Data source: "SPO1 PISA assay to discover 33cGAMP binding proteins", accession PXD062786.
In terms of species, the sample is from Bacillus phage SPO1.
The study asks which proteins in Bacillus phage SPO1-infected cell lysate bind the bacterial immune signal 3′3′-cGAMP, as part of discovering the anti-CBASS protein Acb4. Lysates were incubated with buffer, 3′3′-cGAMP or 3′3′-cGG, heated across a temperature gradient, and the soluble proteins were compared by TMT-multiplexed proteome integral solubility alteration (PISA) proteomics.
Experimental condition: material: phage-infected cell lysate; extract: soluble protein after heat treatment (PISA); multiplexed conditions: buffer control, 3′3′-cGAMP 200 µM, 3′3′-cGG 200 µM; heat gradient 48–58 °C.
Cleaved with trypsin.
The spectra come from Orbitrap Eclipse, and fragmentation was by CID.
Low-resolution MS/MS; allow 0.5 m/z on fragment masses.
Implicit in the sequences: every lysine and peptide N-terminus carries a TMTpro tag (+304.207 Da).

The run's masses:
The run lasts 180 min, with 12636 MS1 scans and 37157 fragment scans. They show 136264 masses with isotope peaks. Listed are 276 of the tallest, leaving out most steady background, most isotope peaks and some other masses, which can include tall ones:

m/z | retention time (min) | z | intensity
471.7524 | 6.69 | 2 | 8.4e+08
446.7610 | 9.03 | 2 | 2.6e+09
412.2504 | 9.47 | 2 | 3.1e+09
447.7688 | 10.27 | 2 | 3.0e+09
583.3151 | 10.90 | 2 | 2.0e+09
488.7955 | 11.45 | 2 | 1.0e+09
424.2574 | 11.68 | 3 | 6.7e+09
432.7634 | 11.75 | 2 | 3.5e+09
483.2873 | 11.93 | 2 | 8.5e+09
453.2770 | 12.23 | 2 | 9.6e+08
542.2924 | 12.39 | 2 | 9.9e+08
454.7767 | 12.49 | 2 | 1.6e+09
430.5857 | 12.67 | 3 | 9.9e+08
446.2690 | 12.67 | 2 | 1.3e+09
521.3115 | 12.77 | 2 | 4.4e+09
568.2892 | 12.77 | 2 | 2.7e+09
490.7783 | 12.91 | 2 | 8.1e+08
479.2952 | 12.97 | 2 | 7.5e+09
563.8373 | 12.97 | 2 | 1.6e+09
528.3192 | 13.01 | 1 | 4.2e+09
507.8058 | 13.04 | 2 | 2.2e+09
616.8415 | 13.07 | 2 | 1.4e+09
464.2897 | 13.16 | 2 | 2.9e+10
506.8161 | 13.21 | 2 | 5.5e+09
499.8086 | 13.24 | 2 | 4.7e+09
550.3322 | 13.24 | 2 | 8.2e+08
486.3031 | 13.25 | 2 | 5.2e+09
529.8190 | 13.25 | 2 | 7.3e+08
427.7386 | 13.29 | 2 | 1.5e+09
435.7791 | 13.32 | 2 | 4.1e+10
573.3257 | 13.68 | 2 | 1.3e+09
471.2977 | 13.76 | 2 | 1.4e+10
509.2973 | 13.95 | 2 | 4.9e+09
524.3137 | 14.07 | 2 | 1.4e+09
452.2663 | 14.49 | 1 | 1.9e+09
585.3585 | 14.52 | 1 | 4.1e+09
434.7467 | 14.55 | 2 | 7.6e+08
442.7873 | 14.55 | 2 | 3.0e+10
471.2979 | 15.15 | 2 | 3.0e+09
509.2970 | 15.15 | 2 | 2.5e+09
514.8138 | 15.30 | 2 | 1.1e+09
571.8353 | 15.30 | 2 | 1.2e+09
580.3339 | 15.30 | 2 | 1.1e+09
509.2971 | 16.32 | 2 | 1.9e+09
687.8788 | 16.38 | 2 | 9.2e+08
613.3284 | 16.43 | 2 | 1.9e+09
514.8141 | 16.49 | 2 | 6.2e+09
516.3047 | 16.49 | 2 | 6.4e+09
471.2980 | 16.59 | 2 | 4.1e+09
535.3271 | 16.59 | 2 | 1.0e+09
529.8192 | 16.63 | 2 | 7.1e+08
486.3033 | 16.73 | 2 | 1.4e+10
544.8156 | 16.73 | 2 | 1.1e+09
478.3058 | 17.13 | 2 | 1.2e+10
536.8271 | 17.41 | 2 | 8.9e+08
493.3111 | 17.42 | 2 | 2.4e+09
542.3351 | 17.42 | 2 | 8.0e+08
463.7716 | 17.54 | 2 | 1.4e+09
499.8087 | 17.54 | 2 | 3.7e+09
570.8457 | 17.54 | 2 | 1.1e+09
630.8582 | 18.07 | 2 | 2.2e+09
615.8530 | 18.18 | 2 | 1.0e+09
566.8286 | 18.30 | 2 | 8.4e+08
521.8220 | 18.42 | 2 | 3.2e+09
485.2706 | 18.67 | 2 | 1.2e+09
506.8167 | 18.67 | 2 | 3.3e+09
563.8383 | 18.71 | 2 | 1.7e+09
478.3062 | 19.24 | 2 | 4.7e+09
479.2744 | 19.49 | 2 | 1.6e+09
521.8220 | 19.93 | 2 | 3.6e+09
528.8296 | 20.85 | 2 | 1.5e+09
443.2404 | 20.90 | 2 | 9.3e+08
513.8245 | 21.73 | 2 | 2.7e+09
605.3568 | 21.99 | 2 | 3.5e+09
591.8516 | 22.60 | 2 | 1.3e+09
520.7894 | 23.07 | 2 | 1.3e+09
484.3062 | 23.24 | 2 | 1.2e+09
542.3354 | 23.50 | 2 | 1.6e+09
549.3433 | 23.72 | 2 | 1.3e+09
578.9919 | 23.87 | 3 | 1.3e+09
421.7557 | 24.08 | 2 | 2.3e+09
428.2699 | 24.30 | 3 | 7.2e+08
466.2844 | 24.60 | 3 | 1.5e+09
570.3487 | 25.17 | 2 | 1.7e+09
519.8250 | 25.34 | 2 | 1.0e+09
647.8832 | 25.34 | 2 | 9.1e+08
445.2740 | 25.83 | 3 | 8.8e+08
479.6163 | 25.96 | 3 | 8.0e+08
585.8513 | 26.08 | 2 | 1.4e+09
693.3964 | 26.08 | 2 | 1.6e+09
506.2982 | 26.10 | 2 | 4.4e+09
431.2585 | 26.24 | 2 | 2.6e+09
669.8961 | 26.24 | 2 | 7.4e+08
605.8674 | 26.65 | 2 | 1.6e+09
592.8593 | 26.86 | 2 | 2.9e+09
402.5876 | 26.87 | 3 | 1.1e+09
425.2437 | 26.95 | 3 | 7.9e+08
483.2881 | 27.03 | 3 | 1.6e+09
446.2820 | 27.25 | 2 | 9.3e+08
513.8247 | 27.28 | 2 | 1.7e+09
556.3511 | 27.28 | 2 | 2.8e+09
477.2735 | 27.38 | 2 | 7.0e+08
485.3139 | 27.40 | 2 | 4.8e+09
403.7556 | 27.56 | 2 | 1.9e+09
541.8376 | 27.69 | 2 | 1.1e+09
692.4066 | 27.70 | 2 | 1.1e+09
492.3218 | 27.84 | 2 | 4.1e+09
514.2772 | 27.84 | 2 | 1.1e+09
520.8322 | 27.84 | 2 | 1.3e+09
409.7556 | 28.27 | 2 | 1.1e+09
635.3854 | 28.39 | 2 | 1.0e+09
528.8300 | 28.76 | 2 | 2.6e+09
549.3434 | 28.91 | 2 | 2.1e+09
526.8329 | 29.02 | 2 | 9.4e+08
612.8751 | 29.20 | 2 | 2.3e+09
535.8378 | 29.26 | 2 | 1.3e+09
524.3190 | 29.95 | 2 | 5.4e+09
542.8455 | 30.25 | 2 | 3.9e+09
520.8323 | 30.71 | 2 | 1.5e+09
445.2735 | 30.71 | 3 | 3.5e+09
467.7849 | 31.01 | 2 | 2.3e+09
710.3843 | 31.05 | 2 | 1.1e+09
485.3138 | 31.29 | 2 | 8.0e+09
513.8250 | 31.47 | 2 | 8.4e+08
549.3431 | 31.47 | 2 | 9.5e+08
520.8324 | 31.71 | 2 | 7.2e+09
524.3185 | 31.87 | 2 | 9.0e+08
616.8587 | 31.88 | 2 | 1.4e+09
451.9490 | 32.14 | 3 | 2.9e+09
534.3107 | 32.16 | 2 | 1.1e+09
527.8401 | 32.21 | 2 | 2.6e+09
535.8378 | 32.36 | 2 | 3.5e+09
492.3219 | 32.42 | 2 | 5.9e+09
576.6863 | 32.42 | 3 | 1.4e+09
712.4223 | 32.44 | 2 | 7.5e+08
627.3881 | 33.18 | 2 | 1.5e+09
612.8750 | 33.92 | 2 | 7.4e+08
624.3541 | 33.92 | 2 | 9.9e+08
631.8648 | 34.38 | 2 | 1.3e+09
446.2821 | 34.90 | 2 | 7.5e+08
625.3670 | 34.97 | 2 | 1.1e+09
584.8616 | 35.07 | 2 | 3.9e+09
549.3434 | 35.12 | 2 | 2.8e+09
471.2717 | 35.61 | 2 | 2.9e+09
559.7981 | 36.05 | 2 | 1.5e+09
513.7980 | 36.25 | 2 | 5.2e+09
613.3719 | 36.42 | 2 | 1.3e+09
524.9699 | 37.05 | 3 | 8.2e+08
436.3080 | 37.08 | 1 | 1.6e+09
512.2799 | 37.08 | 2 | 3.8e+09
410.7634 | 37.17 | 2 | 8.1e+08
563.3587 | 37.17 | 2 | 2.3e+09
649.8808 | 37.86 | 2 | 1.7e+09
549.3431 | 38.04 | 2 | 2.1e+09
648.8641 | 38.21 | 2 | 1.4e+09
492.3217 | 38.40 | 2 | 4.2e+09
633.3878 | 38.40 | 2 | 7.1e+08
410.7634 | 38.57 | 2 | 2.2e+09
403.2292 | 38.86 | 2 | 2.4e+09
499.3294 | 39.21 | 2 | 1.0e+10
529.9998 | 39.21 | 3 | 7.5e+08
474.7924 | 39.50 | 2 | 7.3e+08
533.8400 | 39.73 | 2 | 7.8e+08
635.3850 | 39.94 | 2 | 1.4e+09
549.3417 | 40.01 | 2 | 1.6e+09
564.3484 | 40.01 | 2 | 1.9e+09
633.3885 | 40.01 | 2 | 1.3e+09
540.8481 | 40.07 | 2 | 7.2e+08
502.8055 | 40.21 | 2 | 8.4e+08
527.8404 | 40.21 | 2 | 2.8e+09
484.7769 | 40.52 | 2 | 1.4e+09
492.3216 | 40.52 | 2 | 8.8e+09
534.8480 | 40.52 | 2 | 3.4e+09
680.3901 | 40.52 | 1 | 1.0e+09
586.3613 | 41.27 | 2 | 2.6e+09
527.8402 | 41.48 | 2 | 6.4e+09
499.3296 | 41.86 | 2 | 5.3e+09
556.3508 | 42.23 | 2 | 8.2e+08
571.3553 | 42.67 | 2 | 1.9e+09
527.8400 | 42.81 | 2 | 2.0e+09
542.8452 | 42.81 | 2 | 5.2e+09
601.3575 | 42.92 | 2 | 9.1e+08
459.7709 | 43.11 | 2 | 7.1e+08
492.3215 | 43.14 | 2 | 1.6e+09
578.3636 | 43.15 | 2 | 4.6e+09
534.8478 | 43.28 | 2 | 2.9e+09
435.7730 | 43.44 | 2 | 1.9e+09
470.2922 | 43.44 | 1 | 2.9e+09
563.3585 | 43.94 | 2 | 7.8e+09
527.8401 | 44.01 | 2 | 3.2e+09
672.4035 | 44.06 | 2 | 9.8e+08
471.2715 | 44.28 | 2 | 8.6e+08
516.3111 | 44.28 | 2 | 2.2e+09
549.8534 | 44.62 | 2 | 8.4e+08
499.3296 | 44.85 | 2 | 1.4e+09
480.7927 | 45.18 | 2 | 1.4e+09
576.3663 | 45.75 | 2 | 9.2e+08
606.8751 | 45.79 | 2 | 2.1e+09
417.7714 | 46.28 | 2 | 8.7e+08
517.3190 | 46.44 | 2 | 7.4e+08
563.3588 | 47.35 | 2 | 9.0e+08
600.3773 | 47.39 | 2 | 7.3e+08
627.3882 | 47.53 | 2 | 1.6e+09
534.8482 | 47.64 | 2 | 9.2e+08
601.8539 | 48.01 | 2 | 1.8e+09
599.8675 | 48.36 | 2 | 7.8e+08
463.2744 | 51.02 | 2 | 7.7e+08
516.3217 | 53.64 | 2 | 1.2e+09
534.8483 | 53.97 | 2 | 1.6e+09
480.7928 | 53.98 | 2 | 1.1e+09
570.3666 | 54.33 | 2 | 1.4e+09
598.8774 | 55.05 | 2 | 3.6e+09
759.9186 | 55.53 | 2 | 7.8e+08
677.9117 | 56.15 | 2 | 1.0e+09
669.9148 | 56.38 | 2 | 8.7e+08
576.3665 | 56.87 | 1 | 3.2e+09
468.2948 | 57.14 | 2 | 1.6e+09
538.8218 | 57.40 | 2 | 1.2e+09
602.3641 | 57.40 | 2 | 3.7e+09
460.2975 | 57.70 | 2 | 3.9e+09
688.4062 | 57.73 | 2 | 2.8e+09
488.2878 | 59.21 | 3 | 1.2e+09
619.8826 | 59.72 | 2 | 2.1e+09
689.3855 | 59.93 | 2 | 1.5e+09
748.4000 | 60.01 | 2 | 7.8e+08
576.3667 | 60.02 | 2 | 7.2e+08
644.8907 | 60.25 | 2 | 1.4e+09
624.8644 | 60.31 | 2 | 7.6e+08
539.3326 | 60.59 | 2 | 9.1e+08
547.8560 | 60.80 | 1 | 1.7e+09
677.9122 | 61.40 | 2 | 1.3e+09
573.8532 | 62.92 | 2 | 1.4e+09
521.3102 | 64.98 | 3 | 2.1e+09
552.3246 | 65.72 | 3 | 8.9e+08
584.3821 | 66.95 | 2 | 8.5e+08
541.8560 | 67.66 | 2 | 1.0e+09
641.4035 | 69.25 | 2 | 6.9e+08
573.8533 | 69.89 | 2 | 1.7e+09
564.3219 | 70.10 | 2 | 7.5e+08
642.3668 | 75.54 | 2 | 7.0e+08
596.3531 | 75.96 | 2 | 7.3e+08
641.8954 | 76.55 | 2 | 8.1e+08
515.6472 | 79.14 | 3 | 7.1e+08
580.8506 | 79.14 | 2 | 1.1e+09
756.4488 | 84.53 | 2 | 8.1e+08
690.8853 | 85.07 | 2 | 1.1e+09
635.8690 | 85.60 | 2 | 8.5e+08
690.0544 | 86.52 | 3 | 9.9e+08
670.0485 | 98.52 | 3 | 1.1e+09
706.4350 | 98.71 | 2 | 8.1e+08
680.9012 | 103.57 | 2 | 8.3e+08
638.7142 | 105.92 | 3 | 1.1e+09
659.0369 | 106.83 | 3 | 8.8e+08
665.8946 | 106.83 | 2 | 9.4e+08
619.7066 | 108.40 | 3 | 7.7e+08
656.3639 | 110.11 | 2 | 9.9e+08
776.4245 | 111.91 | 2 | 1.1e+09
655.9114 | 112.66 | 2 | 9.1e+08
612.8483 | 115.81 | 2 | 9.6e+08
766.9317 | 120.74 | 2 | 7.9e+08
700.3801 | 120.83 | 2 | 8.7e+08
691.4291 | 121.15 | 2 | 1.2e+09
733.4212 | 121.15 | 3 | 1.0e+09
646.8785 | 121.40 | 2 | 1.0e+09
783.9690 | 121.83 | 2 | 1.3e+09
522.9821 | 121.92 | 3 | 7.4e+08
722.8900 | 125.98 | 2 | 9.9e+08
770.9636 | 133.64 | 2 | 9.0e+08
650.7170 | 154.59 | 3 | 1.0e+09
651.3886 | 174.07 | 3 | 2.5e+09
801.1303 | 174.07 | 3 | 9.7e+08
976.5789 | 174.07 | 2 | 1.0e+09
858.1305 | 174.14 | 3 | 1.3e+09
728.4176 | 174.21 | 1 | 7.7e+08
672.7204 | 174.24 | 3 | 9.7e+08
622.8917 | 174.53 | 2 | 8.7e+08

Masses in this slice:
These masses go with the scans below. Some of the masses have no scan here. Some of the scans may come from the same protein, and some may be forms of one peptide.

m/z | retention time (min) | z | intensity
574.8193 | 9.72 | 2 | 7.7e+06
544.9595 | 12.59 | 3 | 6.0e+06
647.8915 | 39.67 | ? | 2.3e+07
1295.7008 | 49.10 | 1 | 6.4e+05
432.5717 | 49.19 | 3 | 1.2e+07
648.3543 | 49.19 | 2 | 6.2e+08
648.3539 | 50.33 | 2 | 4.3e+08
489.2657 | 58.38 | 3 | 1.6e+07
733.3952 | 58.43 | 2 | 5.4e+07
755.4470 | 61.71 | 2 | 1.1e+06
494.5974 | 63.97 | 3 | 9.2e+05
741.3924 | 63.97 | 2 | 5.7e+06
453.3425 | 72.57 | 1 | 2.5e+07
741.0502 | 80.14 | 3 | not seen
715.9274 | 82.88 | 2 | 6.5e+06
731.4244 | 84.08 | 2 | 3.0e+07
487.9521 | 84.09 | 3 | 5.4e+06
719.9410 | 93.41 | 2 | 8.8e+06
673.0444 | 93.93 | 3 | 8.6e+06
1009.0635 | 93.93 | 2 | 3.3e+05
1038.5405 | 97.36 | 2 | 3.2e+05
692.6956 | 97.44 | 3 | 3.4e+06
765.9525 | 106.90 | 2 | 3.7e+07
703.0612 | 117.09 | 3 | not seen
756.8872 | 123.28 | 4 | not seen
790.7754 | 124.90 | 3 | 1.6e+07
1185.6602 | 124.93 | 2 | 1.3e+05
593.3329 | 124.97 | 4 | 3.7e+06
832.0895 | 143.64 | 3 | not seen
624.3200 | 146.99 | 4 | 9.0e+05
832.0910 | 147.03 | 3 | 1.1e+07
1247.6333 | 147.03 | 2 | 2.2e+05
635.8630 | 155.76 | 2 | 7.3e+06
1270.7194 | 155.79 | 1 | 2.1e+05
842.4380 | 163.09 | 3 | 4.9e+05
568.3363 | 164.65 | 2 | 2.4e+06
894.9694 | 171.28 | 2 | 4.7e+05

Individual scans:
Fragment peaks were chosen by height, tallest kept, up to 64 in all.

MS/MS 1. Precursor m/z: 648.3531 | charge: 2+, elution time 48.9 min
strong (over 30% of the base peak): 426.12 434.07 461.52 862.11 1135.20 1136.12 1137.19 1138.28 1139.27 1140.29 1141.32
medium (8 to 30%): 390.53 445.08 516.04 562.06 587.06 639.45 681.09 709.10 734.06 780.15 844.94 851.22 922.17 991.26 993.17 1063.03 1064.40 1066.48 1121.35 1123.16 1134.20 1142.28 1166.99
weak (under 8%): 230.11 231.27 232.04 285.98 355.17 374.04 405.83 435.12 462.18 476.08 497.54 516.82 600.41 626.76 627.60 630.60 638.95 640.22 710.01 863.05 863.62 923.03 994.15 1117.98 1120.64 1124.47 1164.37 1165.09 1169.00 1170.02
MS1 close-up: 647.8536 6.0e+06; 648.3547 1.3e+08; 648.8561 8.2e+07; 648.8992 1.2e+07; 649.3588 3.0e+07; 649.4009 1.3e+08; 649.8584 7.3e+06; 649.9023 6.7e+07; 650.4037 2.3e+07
ID: EQFAAAAAGR (99%)
Fragment matches:
232.04  y2
285.98  y3-NH3
374.04  y4
434.07  b1
435.12  b1 13C
445.08  y5
516.04  y6
562.06  b2
587.06  y7
639.45  precursor-H2O++
681.09  a3
709.10  b3
710.01  b3 13C
734.06  y8
780.15  b4
851.22  b5
862.11  y9
863.05  y9 13C
922.17  b6
923.03  b6 13C
993.17  b7
994.15  b7 13C
1064.40  b8
1121.35  b9

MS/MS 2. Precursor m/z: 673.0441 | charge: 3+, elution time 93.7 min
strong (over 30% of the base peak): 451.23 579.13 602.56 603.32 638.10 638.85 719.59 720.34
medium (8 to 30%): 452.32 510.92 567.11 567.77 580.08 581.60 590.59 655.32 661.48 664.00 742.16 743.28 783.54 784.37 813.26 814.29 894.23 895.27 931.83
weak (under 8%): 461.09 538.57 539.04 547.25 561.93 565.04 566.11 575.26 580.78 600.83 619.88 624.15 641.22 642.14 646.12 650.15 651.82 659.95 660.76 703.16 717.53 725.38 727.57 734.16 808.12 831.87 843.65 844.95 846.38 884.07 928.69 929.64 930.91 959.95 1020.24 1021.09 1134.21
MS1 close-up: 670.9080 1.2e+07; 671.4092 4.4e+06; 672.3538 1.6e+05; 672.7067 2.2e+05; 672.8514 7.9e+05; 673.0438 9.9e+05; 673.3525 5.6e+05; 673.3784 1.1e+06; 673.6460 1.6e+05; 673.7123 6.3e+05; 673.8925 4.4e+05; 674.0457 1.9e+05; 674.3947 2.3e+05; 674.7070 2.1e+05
ID: SSQENAVIAAYQK (99%)
Fragment matches:
451.23  y1
452.32  y1 13C
510.92  b7++
567.11  b8++
579.13  y2 or a3
603.32  b9++
638.10  b10++
641.22  y9++
720.34  b11++
742.16  y3
743.28  y3 13C
784.37  b12++
813.26  y4 or y12++
1020.24  b7

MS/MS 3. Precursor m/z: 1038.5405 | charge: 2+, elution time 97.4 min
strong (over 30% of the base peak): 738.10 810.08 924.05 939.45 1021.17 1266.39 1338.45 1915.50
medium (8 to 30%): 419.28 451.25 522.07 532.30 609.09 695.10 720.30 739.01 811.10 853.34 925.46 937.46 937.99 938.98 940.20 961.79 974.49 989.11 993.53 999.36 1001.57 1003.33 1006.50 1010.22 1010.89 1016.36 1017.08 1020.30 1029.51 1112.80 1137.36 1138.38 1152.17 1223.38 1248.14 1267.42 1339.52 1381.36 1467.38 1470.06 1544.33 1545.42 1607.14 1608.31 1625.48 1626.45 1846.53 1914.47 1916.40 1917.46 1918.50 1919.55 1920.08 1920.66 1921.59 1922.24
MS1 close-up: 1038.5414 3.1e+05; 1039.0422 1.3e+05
ID: NLYDEVNADESAK (99%)
Fragment matches:
451.25  y1
522.07  y2
532.30  b2
609.09  y3
695.10  b3
738.10  y4
739.01  y4 13C
810.08  b4
811.10  b4 13C
853.34  y5
924.05  y6
939.45  b5
1020.30  b6-H2O or y7-H2O
1021.17  b6-NH3 or y7-NH3
1029.51  precursor-H2O++
1137.36  y8
1138.38  y8 13C
1152.17  b7
1223.38  b8
1266.39  y9
1267.42  y9 13C
1338.45  b9
1339.52  b9 13C
1381.36  y10
1467.38  b10
1544.33  y11
1545.42  y11 13C
1625.48  b12
1626.45  b12 13C

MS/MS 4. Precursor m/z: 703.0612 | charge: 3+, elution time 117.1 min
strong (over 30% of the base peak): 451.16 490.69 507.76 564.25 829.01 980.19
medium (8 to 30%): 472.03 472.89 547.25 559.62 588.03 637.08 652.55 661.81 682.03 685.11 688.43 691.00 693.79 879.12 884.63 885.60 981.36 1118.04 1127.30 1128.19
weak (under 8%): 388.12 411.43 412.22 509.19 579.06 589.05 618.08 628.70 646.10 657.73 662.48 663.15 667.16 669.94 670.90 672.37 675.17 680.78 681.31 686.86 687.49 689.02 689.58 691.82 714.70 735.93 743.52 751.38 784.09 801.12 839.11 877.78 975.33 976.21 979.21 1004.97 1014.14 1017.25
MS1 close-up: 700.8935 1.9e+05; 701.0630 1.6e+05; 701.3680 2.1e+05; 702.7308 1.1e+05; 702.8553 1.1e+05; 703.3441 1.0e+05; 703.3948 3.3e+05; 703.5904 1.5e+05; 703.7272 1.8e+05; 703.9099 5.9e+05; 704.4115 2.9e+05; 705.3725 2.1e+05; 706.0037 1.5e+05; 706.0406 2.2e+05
ID: GNIGPEAALPVM(ox)EGK (99%)
Fragment matches:
451.16  y1
472.03  b7++
490.69  y6++
507.76  b8++
547.25  y7++
564.25  b9++
637.08  y3
646.10  b4
784.09  y4
829.01  b14++
980.19  y6
981.36  y6 13C
1127.30  b9
1128.19  b9 13C

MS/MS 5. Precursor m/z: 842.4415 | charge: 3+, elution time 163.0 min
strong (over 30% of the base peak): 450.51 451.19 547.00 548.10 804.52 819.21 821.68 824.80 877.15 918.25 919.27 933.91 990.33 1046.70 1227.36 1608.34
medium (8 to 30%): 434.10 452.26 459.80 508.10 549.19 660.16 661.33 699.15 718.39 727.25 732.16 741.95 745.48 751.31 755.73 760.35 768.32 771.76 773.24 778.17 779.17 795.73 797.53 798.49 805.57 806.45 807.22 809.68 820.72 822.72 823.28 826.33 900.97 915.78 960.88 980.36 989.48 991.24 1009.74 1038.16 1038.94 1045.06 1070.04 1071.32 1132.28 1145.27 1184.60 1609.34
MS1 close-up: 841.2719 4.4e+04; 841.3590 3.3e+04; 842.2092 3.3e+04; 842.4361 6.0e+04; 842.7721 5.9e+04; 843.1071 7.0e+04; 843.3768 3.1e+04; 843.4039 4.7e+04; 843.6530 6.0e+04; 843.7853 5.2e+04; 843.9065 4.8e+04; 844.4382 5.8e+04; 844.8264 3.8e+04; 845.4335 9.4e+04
ID: QEGISVPDSYTGDVILLDGSR (99%)
Fragment matches:
434.10  y4
547.00  y5
660.16  y6
732.16  b4
755.73  y14++
773.24  y7
804.52  y15++
819.21  b5
877.15  b14++
918.25  b6
919.27  b6 13C
933.91  b15++
990.33  b16++
1046.70  b17++ or y20++
1132.28  b19++
1145.27  y11

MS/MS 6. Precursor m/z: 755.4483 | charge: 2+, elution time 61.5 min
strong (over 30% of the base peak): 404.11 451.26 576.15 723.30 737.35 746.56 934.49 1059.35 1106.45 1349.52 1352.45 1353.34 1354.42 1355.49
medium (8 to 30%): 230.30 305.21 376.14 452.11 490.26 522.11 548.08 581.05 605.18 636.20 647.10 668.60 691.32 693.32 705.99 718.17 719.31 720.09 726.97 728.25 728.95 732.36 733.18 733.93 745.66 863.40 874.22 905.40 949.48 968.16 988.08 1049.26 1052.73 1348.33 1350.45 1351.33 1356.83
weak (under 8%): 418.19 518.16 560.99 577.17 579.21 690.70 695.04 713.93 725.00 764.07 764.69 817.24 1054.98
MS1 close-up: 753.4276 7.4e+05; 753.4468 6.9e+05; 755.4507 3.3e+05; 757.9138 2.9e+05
ID: VGDAVQNAK (99%)
Fragment matches:
376.14  a1
404.11  b1
451.26  y1
452.11  y1 13C
522.11  y2
548.08  a3
576.15  b3
577.17  b3 13C
636.20  y3
647.10  b4
728.25  b5-H2O
746.56  precursor-H2O++
764.07  y4
863.40  y5
874.22  b6
934.49  y6
1049.26  y7
1059.35  b8
1106.45  y8

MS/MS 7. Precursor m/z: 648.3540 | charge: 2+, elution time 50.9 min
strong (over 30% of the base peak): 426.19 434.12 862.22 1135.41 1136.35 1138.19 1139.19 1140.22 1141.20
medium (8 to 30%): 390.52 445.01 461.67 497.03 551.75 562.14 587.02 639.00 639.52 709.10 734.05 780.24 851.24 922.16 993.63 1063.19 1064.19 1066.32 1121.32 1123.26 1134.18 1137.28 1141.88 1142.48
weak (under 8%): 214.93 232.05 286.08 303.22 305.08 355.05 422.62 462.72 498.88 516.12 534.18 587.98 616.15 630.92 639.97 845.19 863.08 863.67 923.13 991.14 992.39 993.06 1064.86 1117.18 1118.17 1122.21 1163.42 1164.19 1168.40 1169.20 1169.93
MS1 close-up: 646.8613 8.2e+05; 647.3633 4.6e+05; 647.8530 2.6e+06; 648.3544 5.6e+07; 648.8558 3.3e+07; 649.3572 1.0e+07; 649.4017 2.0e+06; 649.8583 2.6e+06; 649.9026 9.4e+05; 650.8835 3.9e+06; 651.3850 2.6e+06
The same precursor as scan 1, but 2 min later. Shared peaks include that scan's b8, b9, y2, y5, y6, y7, y8 and y9.
ID: EQFAAAAAGR (99%)
Fragment matches:
214.93  y2-NH3
232.05  y2
434.12  b1
445.01  y5
516.12  y6
534.18  a2
562.14  b2
587.02  y7
587.98  y7 13C
639.00  precursor-H2O++
709.10  b3
734.05  y8
780.24  b4
845.19  y9-NH3
851.24  b5
862.22  y9
863.08  y9 13C
922.16  b6
923.13  b6 13C
1064.19  b8
1121.32  b9
1122.21  b9 13C

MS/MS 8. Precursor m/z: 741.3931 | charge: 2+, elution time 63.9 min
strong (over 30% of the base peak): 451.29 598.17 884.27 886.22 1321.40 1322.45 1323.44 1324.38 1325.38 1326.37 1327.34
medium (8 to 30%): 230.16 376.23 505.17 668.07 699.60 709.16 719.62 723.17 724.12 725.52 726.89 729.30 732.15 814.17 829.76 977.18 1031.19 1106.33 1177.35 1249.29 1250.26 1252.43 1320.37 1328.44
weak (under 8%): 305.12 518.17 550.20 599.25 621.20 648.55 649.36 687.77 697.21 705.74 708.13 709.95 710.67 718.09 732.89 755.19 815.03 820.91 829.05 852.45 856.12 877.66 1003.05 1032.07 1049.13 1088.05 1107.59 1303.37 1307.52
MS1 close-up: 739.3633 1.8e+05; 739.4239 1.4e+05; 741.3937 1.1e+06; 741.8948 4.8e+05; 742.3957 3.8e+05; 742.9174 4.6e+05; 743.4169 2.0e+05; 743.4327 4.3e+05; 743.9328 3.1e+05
ID: AEM(diox)SEFK (90%)
Fragment matches:
376.23  b1
451.29  y1
505.17  b2
598.17  y2
599.25  y2 13C
668.07  b3
709.16  y3-H2O
732.15  precursor-H2O++
755.19  b4
814.17  y4
815.03  y4 13C
856.12  a5
884.27  b5
977.18  y5
1031.19  b6
1032.07  b6 13C
1106.33  y6

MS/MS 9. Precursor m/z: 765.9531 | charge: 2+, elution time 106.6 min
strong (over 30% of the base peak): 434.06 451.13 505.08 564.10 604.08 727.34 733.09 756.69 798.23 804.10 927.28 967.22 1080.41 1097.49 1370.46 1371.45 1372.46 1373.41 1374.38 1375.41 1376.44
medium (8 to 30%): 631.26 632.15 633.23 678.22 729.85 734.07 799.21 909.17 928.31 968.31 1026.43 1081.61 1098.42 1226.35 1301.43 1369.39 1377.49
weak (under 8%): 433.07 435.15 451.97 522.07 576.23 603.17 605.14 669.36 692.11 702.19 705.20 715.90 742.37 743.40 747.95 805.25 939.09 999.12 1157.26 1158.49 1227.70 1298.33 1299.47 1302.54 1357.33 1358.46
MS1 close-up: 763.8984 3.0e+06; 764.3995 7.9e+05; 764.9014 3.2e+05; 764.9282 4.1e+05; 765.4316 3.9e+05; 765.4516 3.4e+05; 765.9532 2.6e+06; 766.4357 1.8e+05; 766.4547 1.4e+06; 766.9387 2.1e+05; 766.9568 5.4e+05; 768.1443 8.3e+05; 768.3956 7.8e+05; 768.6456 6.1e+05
ID: EAVEAYIK (99%)
Fragment matches:
433.07  y1-H2O
434.06  b1
435.15  b1 13C
451.13  y1
451.97  y1 13C
505.08  b2
564.10  y2
576.23  a3
604.08  b3
605.14  b3 13C
705.20  a4
727.34  y3
733.09  b4
734.07  b4 13C
756.69  precursor-H2O++
798.23  y4
799.21  y4 13C
804.10  b5
805.25  b5 13C
909.17  y5-H2O
927.28  y5
928.31  y5 13C
967.22  b6
968.31  b6 13C
1026.43  y6
1080.41  b7
1081.61  b7 13C
1097.49  y7
1098.42  y7 13C

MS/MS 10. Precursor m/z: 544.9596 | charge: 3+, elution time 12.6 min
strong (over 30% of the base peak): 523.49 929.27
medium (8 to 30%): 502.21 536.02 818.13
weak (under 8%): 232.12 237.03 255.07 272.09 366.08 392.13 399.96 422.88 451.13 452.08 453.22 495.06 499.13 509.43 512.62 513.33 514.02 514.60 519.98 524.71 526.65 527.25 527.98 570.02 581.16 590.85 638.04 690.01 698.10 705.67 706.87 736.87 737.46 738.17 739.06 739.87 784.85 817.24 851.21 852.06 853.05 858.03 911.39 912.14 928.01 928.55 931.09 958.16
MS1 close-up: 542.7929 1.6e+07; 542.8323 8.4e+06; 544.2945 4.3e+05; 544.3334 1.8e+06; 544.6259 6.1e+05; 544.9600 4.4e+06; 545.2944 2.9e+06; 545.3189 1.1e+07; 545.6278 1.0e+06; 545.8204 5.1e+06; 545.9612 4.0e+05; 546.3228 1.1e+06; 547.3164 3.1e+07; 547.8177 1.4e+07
ID: unknown

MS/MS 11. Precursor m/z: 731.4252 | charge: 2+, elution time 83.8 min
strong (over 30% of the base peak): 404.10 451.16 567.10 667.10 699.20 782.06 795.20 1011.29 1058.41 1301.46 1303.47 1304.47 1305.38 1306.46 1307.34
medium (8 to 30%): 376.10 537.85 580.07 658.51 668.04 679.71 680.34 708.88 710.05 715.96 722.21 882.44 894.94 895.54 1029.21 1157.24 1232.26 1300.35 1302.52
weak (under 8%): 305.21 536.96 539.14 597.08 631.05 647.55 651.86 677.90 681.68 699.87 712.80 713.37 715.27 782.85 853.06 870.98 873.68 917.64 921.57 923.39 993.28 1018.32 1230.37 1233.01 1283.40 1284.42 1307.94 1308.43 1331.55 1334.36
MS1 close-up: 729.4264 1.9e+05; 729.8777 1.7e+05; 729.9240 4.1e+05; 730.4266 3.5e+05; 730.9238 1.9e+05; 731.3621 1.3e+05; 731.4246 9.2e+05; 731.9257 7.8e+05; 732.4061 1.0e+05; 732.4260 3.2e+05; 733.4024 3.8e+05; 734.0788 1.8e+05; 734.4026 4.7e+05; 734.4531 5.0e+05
ID: VYIDSEK (99%)
Fragment matches:
376.10  a1
404.10  b1
451.16  y1
539.14  a2
567.10  b2
580.07  y2
667.10  y3
668.04  y3 13C
680.34  b3
722.21  precursor-H2O++
782.06  y4
795.20  b4
882.44  b5
895.54  y5
993.28  b6-H2O
1011.29  b6
1058.41  y6

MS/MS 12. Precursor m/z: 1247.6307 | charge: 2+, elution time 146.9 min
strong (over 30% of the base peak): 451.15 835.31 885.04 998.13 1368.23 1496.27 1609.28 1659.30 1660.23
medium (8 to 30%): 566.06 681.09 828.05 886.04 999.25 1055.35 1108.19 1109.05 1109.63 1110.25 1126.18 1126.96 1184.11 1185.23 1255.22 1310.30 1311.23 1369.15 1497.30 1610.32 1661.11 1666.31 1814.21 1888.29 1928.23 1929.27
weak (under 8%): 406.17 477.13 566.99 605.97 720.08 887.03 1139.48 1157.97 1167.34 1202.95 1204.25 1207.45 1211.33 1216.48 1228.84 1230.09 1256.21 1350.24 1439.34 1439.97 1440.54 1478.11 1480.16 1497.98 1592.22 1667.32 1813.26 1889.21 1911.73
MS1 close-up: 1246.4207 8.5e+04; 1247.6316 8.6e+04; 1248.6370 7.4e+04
ID: TAENDGYEAIQLGFDDK (99%)
Fragment matches:
406.17  b1
451.15  y1
477.13  b2
566.06  y2
566.99  y2 13C
605.97  b3
681.09  y3
720.08  b4
828.05  y4
835.31  b5
885.04  y5
886.04  y5 13C
998.13  y6
999.25  y6 13C
1055.35  b7
1108.19  y7-H2O
1126.18  y7
1167.34  b8-NH3
1184.11  b8
1185.23  b8 13C
1255.22  b9
1256.21  b9 13C
1310.30  y9
1311.23  y9 13C
1350.24  b10-H2O
1368.23  b10
1369.15  b10 13C
1439.34  y10
1496.27  b11
1497.30  b11 13C
1911.73  b15-NH3

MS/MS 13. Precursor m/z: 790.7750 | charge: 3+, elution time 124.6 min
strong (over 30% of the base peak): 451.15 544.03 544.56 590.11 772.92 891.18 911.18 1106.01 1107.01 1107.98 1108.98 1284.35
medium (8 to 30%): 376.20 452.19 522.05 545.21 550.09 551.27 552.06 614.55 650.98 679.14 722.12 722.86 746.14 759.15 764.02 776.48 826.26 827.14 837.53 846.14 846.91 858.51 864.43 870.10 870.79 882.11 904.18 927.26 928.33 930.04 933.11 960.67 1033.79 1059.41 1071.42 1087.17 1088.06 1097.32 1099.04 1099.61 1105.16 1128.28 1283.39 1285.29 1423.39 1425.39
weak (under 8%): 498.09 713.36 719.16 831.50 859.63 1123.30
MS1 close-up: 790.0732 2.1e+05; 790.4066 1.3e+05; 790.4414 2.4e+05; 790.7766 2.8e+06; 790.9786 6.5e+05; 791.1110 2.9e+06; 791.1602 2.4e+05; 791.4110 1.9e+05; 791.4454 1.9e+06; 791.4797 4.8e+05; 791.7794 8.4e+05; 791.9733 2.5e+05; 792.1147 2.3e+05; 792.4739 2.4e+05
ID: GVEERPDGVTVTFEVK (99%)
Fragment matches:
451.15  y1
452.19  y1 13C
544.03  b7++
550.09  y2
551.27  y2 13C
590.11  b3
679.14  y3
713.36  b11-H2O++
719.16  b4
722.12  b11++
772.92  b12++
826.26  y4 or y12++
846.14  b13++
891.18  y13++
911.18  b14++
927.26  y5
960.67  b15++
1059.41  a7
1087.17  b7
1283.39  y9

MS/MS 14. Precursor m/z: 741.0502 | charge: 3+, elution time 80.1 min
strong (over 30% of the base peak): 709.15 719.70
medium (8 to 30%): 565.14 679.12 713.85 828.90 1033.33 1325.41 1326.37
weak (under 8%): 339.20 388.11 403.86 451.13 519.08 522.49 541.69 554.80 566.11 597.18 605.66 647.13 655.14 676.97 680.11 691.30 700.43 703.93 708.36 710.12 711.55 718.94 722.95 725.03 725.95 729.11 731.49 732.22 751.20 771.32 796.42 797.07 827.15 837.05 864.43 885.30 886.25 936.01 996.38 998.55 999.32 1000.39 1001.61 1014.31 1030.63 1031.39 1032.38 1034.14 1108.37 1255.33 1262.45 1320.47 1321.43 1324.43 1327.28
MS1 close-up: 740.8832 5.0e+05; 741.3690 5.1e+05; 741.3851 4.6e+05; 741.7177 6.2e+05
ID: TRDEFEQM(ox)IADNK (99%)
Fragment matches:
451.13  y1
541.69  b6++
565.14  y2
566.11  y2 13C
679.12  b8++
708.36  y9++
751.20  y4
771.32  b10++
828.90  b11++
864.43  y5

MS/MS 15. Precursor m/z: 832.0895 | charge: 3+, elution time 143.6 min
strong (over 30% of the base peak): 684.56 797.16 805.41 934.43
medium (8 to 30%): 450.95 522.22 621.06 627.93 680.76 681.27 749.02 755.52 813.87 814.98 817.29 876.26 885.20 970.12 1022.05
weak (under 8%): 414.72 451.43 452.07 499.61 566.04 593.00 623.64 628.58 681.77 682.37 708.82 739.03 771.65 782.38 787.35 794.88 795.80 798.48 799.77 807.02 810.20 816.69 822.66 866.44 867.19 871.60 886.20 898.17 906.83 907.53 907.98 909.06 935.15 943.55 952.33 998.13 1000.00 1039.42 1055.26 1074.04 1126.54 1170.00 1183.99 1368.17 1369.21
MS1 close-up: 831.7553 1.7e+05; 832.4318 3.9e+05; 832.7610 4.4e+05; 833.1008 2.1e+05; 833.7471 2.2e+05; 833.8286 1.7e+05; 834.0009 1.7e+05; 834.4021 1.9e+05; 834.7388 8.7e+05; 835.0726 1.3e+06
Same neutral mass as scan 12, at another charge, but 3 min earlier. The peaks in common include scan 12's b7, y1, y2, y3, y5 and y7.
ID: TAENDGYEAIQLGFDDK (90%)
Fragment matches:
450.95  y1
566.04  y2
627.93  b9++
681.27  y3
684.56  b10++
749.02  b11++
805.41  b12++
810.20  y4-H2O
817.29  b5-H2O
867.19  y5-H2O
885.20  y5
886.20  y5 13C
1022.05  b16++
1055.26  b7
1126.54  y7

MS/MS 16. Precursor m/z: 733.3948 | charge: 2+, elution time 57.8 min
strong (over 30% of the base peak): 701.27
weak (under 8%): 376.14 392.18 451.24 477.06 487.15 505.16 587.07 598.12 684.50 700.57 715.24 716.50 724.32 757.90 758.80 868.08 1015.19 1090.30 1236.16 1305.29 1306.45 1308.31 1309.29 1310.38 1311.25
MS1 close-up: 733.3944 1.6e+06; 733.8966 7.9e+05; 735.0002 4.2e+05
ID: AEM(ox)SEFK (90%)
Fragment matches:
451.24  y1
487.15  b2-H2O
505.16  b2
724.32  precursor-H2O++

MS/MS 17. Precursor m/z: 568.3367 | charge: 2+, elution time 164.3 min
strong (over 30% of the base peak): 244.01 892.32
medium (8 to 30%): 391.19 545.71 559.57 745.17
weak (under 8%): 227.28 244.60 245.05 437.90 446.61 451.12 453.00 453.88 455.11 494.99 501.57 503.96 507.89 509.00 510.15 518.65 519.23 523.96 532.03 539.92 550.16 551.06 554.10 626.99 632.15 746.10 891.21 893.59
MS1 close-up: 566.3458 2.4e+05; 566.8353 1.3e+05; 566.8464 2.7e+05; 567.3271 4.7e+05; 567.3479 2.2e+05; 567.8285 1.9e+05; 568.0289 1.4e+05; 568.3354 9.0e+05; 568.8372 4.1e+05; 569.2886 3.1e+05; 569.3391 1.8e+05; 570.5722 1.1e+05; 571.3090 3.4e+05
ID: DVLLFPQ (90%)
Fragment matches:
244.01  y2
391.19  y3
503.96  y4
519.23  b2
632.15  b3
745.17  b4
746.10  b4 13C
892.32  b5

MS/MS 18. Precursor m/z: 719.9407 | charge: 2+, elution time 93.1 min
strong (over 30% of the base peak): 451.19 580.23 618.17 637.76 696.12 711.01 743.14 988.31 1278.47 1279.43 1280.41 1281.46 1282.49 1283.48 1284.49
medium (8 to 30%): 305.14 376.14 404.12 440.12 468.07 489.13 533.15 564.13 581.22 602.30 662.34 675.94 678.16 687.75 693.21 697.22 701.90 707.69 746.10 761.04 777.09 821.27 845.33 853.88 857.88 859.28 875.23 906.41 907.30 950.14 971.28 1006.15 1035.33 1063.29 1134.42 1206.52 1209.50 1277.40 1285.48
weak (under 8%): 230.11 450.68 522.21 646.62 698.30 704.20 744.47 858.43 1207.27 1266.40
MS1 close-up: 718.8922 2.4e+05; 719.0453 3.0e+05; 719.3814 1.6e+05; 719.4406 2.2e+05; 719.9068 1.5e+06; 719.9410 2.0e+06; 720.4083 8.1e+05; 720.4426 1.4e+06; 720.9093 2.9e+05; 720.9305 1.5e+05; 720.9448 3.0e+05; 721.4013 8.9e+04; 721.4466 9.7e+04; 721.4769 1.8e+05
ID: VEEVNIK (98%)
Fragment matches:
376.14  a1
404.12  b1
451.19  y1
533.15  b2
564.13  y2
662.34  b3
678.16  y3
711.01  precursor-H2O++
743.14  b4-H2O
761.04  b4
777.09  y4
858.43  b5-NH3
875.23  b5
906.41  y5
971.28  b6-NH3
988.31  b6
1035.33  y6

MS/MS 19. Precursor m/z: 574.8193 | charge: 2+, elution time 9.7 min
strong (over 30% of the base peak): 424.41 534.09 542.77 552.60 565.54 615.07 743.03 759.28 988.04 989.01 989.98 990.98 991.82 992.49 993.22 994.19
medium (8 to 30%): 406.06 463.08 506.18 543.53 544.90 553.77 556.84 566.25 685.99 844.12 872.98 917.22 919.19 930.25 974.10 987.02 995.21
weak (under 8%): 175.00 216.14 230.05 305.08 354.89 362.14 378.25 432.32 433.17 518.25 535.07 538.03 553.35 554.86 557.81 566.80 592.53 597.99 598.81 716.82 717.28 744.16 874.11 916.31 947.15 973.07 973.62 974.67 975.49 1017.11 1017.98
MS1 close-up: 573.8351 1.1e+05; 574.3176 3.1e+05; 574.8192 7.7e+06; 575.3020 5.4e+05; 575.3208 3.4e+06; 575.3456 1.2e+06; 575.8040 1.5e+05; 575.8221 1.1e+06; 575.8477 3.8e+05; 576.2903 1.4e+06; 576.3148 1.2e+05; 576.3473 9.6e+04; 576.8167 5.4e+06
ID: TGAPQNTR (99%)
Fragment matches:
175.00  y1
406.06  b1
463.08  b2
506.18  a3
534.09  b3
535.07  b3 13C
565.54  precursor-H2O++
615.07  y5
743.03  y7
744.16  y7 13C
759.28  b5

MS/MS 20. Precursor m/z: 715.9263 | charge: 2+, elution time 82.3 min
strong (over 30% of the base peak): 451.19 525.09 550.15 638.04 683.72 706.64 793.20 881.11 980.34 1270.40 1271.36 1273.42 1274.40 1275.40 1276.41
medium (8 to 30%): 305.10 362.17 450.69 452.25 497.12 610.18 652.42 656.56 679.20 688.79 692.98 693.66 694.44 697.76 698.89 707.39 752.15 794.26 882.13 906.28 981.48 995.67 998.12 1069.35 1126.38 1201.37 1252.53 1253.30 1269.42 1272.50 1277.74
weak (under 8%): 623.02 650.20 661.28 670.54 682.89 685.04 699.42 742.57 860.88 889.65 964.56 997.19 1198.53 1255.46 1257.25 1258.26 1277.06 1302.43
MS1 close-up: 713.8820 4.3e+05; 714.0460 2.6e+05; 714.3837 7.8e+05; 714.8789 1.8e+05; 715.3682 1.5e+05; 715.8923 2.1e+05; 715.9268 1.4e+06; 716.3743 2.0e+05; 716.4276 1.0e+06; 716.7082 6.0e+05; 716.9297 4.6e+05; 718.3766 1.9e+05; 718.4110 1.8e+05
ID: GYINEVK (99%)
Fragment matches:
451.19  y1
452.25  y1 13C
497.12  a2
525.09  b2
550.15  y2
610.18  a3
638.04  b3
661.28  y3-H2O
679.20  y3
706.64  precursor-H2O++
752.15  b4
793.20  y4
794.26  y4 13C
881.11  b5
882.13  b5 13C
906.28  y5
980.34  b6
981.48  b6 13C
1069.35  y6

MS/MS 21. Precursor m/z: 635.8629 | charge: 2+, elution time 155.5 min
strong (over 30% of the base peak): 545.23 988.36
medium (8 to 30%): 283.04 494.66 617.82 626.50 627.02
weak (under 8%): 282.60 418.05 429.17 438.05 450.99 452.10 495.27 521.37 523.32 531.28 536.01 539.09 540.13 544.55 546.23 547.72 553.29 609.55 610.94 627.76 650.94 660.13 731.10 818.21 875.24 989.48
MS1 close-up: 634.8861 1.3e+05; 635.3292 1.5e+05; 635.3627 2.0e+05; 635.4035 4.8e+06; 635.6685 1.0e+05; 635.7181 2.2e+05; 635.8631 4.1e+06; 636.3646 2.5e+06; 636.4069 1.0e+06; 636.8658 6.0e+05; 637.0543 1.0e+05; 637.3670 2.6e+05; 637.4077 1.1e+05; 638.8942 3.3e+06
ID: ILEASGLTY (99%)
Fragment matches:
283.04  y2
531.28  b2
626.50  precursor-H2O++
731.10  b4
818.21  b5
875.24  b6
988.36  b7
989.48  b7 13C

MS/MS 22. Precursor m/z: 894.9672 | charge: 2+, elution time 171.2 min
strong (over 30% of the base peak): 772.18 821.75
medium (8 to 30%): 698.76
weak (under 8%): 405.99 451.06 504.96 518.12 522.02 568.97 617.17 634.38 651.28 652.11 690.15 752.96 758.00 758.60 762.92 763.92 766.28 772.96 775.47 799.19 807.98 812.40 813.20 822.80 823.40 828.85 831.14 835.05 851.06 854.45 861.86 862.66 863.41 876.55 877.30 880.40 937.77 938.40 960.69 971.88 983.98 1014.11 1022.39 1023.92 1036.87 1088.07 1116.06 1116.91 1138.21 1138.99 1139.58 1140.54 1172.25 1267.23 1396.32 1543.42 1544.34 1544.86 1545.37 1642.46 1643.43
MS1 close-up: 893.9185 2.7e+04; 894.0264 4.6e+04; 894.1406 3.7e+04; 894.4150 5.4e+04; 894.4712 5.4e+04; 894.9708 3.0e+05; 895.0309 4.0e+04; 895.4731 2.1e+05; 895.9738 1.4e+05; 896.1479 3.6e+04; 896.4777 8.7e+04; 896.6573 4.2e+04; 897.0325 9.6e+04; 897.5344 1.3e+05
ID: NVVGTYSIEEFVQ (90%)
Fragment matches:
518.12  b2
522.02  y4
617.17  b3
698.76  b10++
851.06  y7
938.40  b6
1014.11  y8
1138.21  b8
1172.25  y10
1267.23  b9
1396.32  b10
1543.42  b11
1544.34  b11 13C
1642.46  b12
1643.43  b12 13C

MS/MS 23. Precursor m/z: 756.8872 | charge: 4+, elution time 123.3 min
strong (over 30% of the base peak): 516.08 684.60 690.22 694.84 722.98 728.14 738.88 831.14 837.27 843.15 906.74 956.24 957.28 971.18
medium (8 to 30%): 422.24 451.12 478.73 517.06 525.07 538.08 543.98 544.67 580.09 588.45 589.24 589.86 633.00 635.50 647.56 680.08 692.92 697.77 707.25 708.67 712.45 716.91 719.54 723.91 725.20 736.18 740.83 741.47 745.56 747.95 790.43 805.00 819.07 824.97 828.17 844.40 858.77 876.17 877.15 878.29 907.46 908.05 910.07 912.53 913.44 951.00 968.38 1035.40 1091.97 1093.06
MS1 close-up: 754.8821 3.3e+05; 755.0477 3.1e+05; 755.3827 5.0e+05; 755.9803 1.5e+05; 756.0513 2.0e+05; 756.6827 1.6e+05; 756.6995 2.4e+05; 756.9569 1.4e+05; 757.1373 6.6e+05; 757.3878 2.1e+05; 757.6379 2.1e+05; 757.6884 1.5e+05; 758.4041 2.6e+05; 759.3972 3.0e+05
ID: M(ox)DLYLQQGM(ox)YGPLETKPDER (99%)
Fragment matches:
516.08  y4
517.06  y4 13C
680.08  b3
690.22  y15+++
694.84  y9++
722.98  y10++
728.14  y16+++
790.43  b10++
805.00  y11++
843.15  b4
906.74  y13++
956.24  b5
971.18  y14++

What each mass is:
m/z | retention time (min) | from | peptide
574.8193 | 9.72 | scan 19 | TGAPQNTR
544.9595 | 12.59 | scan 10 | unlabelled
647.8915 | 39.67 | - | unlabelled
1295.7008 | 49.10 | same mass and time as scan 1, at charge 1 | EQFAAAAAGR
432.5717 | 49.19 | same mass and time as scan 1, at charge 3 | EQFAAAAAGR
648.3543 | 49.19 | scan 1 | EQFAAAAAGR
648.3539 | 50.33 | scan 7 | EQFAAAAAGR
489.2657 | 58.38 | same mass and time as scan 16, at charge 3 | AEM(ox)SEFK
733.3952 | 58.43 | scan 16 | AEM(ox)SEFK
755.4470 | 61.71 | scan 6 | VGDAVQNAK
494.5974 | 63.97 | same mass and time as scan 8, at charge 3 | AEM(diox)SEFK
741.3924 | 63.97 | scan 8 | AEM(diox)SEFK
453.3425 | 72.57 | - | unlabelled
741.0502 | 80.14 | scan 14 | TRDEFEQM(ox)IADNK
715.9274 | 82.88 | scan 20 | GYINEVK
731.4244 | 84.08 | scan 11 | VYIDSEK
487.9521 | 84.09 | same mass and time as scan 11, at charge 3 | VYIDSEK
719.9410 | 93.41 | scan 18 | VEEVNIK
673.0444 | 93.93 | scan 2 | SSQENAVIAAYQK
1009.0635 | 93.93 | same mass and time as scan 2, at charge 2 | SSQENAVIAAYQK
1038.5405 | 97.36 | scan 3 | NLYDEVNADESAK
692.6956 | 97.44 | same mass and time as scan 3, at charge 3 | NLYDEVNADESAK
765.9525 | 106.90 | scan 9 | EAVEAYIK
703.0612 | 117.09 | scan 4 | GNIGPEAALPVM(ox)EGK
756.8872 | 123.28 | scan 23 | M(ox)DLYLQQGM(ox)YGPLETKPDER
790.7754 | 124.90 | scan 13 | GVEERPDGVTVTFEVK
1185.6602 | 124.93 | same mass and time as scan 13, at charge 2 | GVEERPDGVTVTFEVK
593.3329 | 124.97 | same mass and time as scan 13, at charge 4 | GVEERPDGVTVTFEVK
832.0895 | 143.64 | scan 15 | TAENDGYEAIQLGFDDK
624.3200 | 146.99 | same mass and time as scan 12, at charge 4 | TAENDGYEAIQLGFDDK
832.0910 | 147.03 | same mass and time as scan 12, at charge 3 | TAENDGYEAIQLGFDDK
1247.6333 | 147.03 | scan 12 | TAENDGYEAIQLGFDDK
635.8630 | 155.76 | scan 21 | ILEASGLTY
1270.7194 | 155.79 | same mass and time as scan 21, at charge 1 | ILEASGLTY
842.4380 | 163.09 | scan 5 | QEGISVPDSYTGDVILLDGSR
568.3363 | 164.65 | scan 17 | DVLLFPQ
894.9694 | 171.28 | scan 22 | NVVGTYSIEEFVQ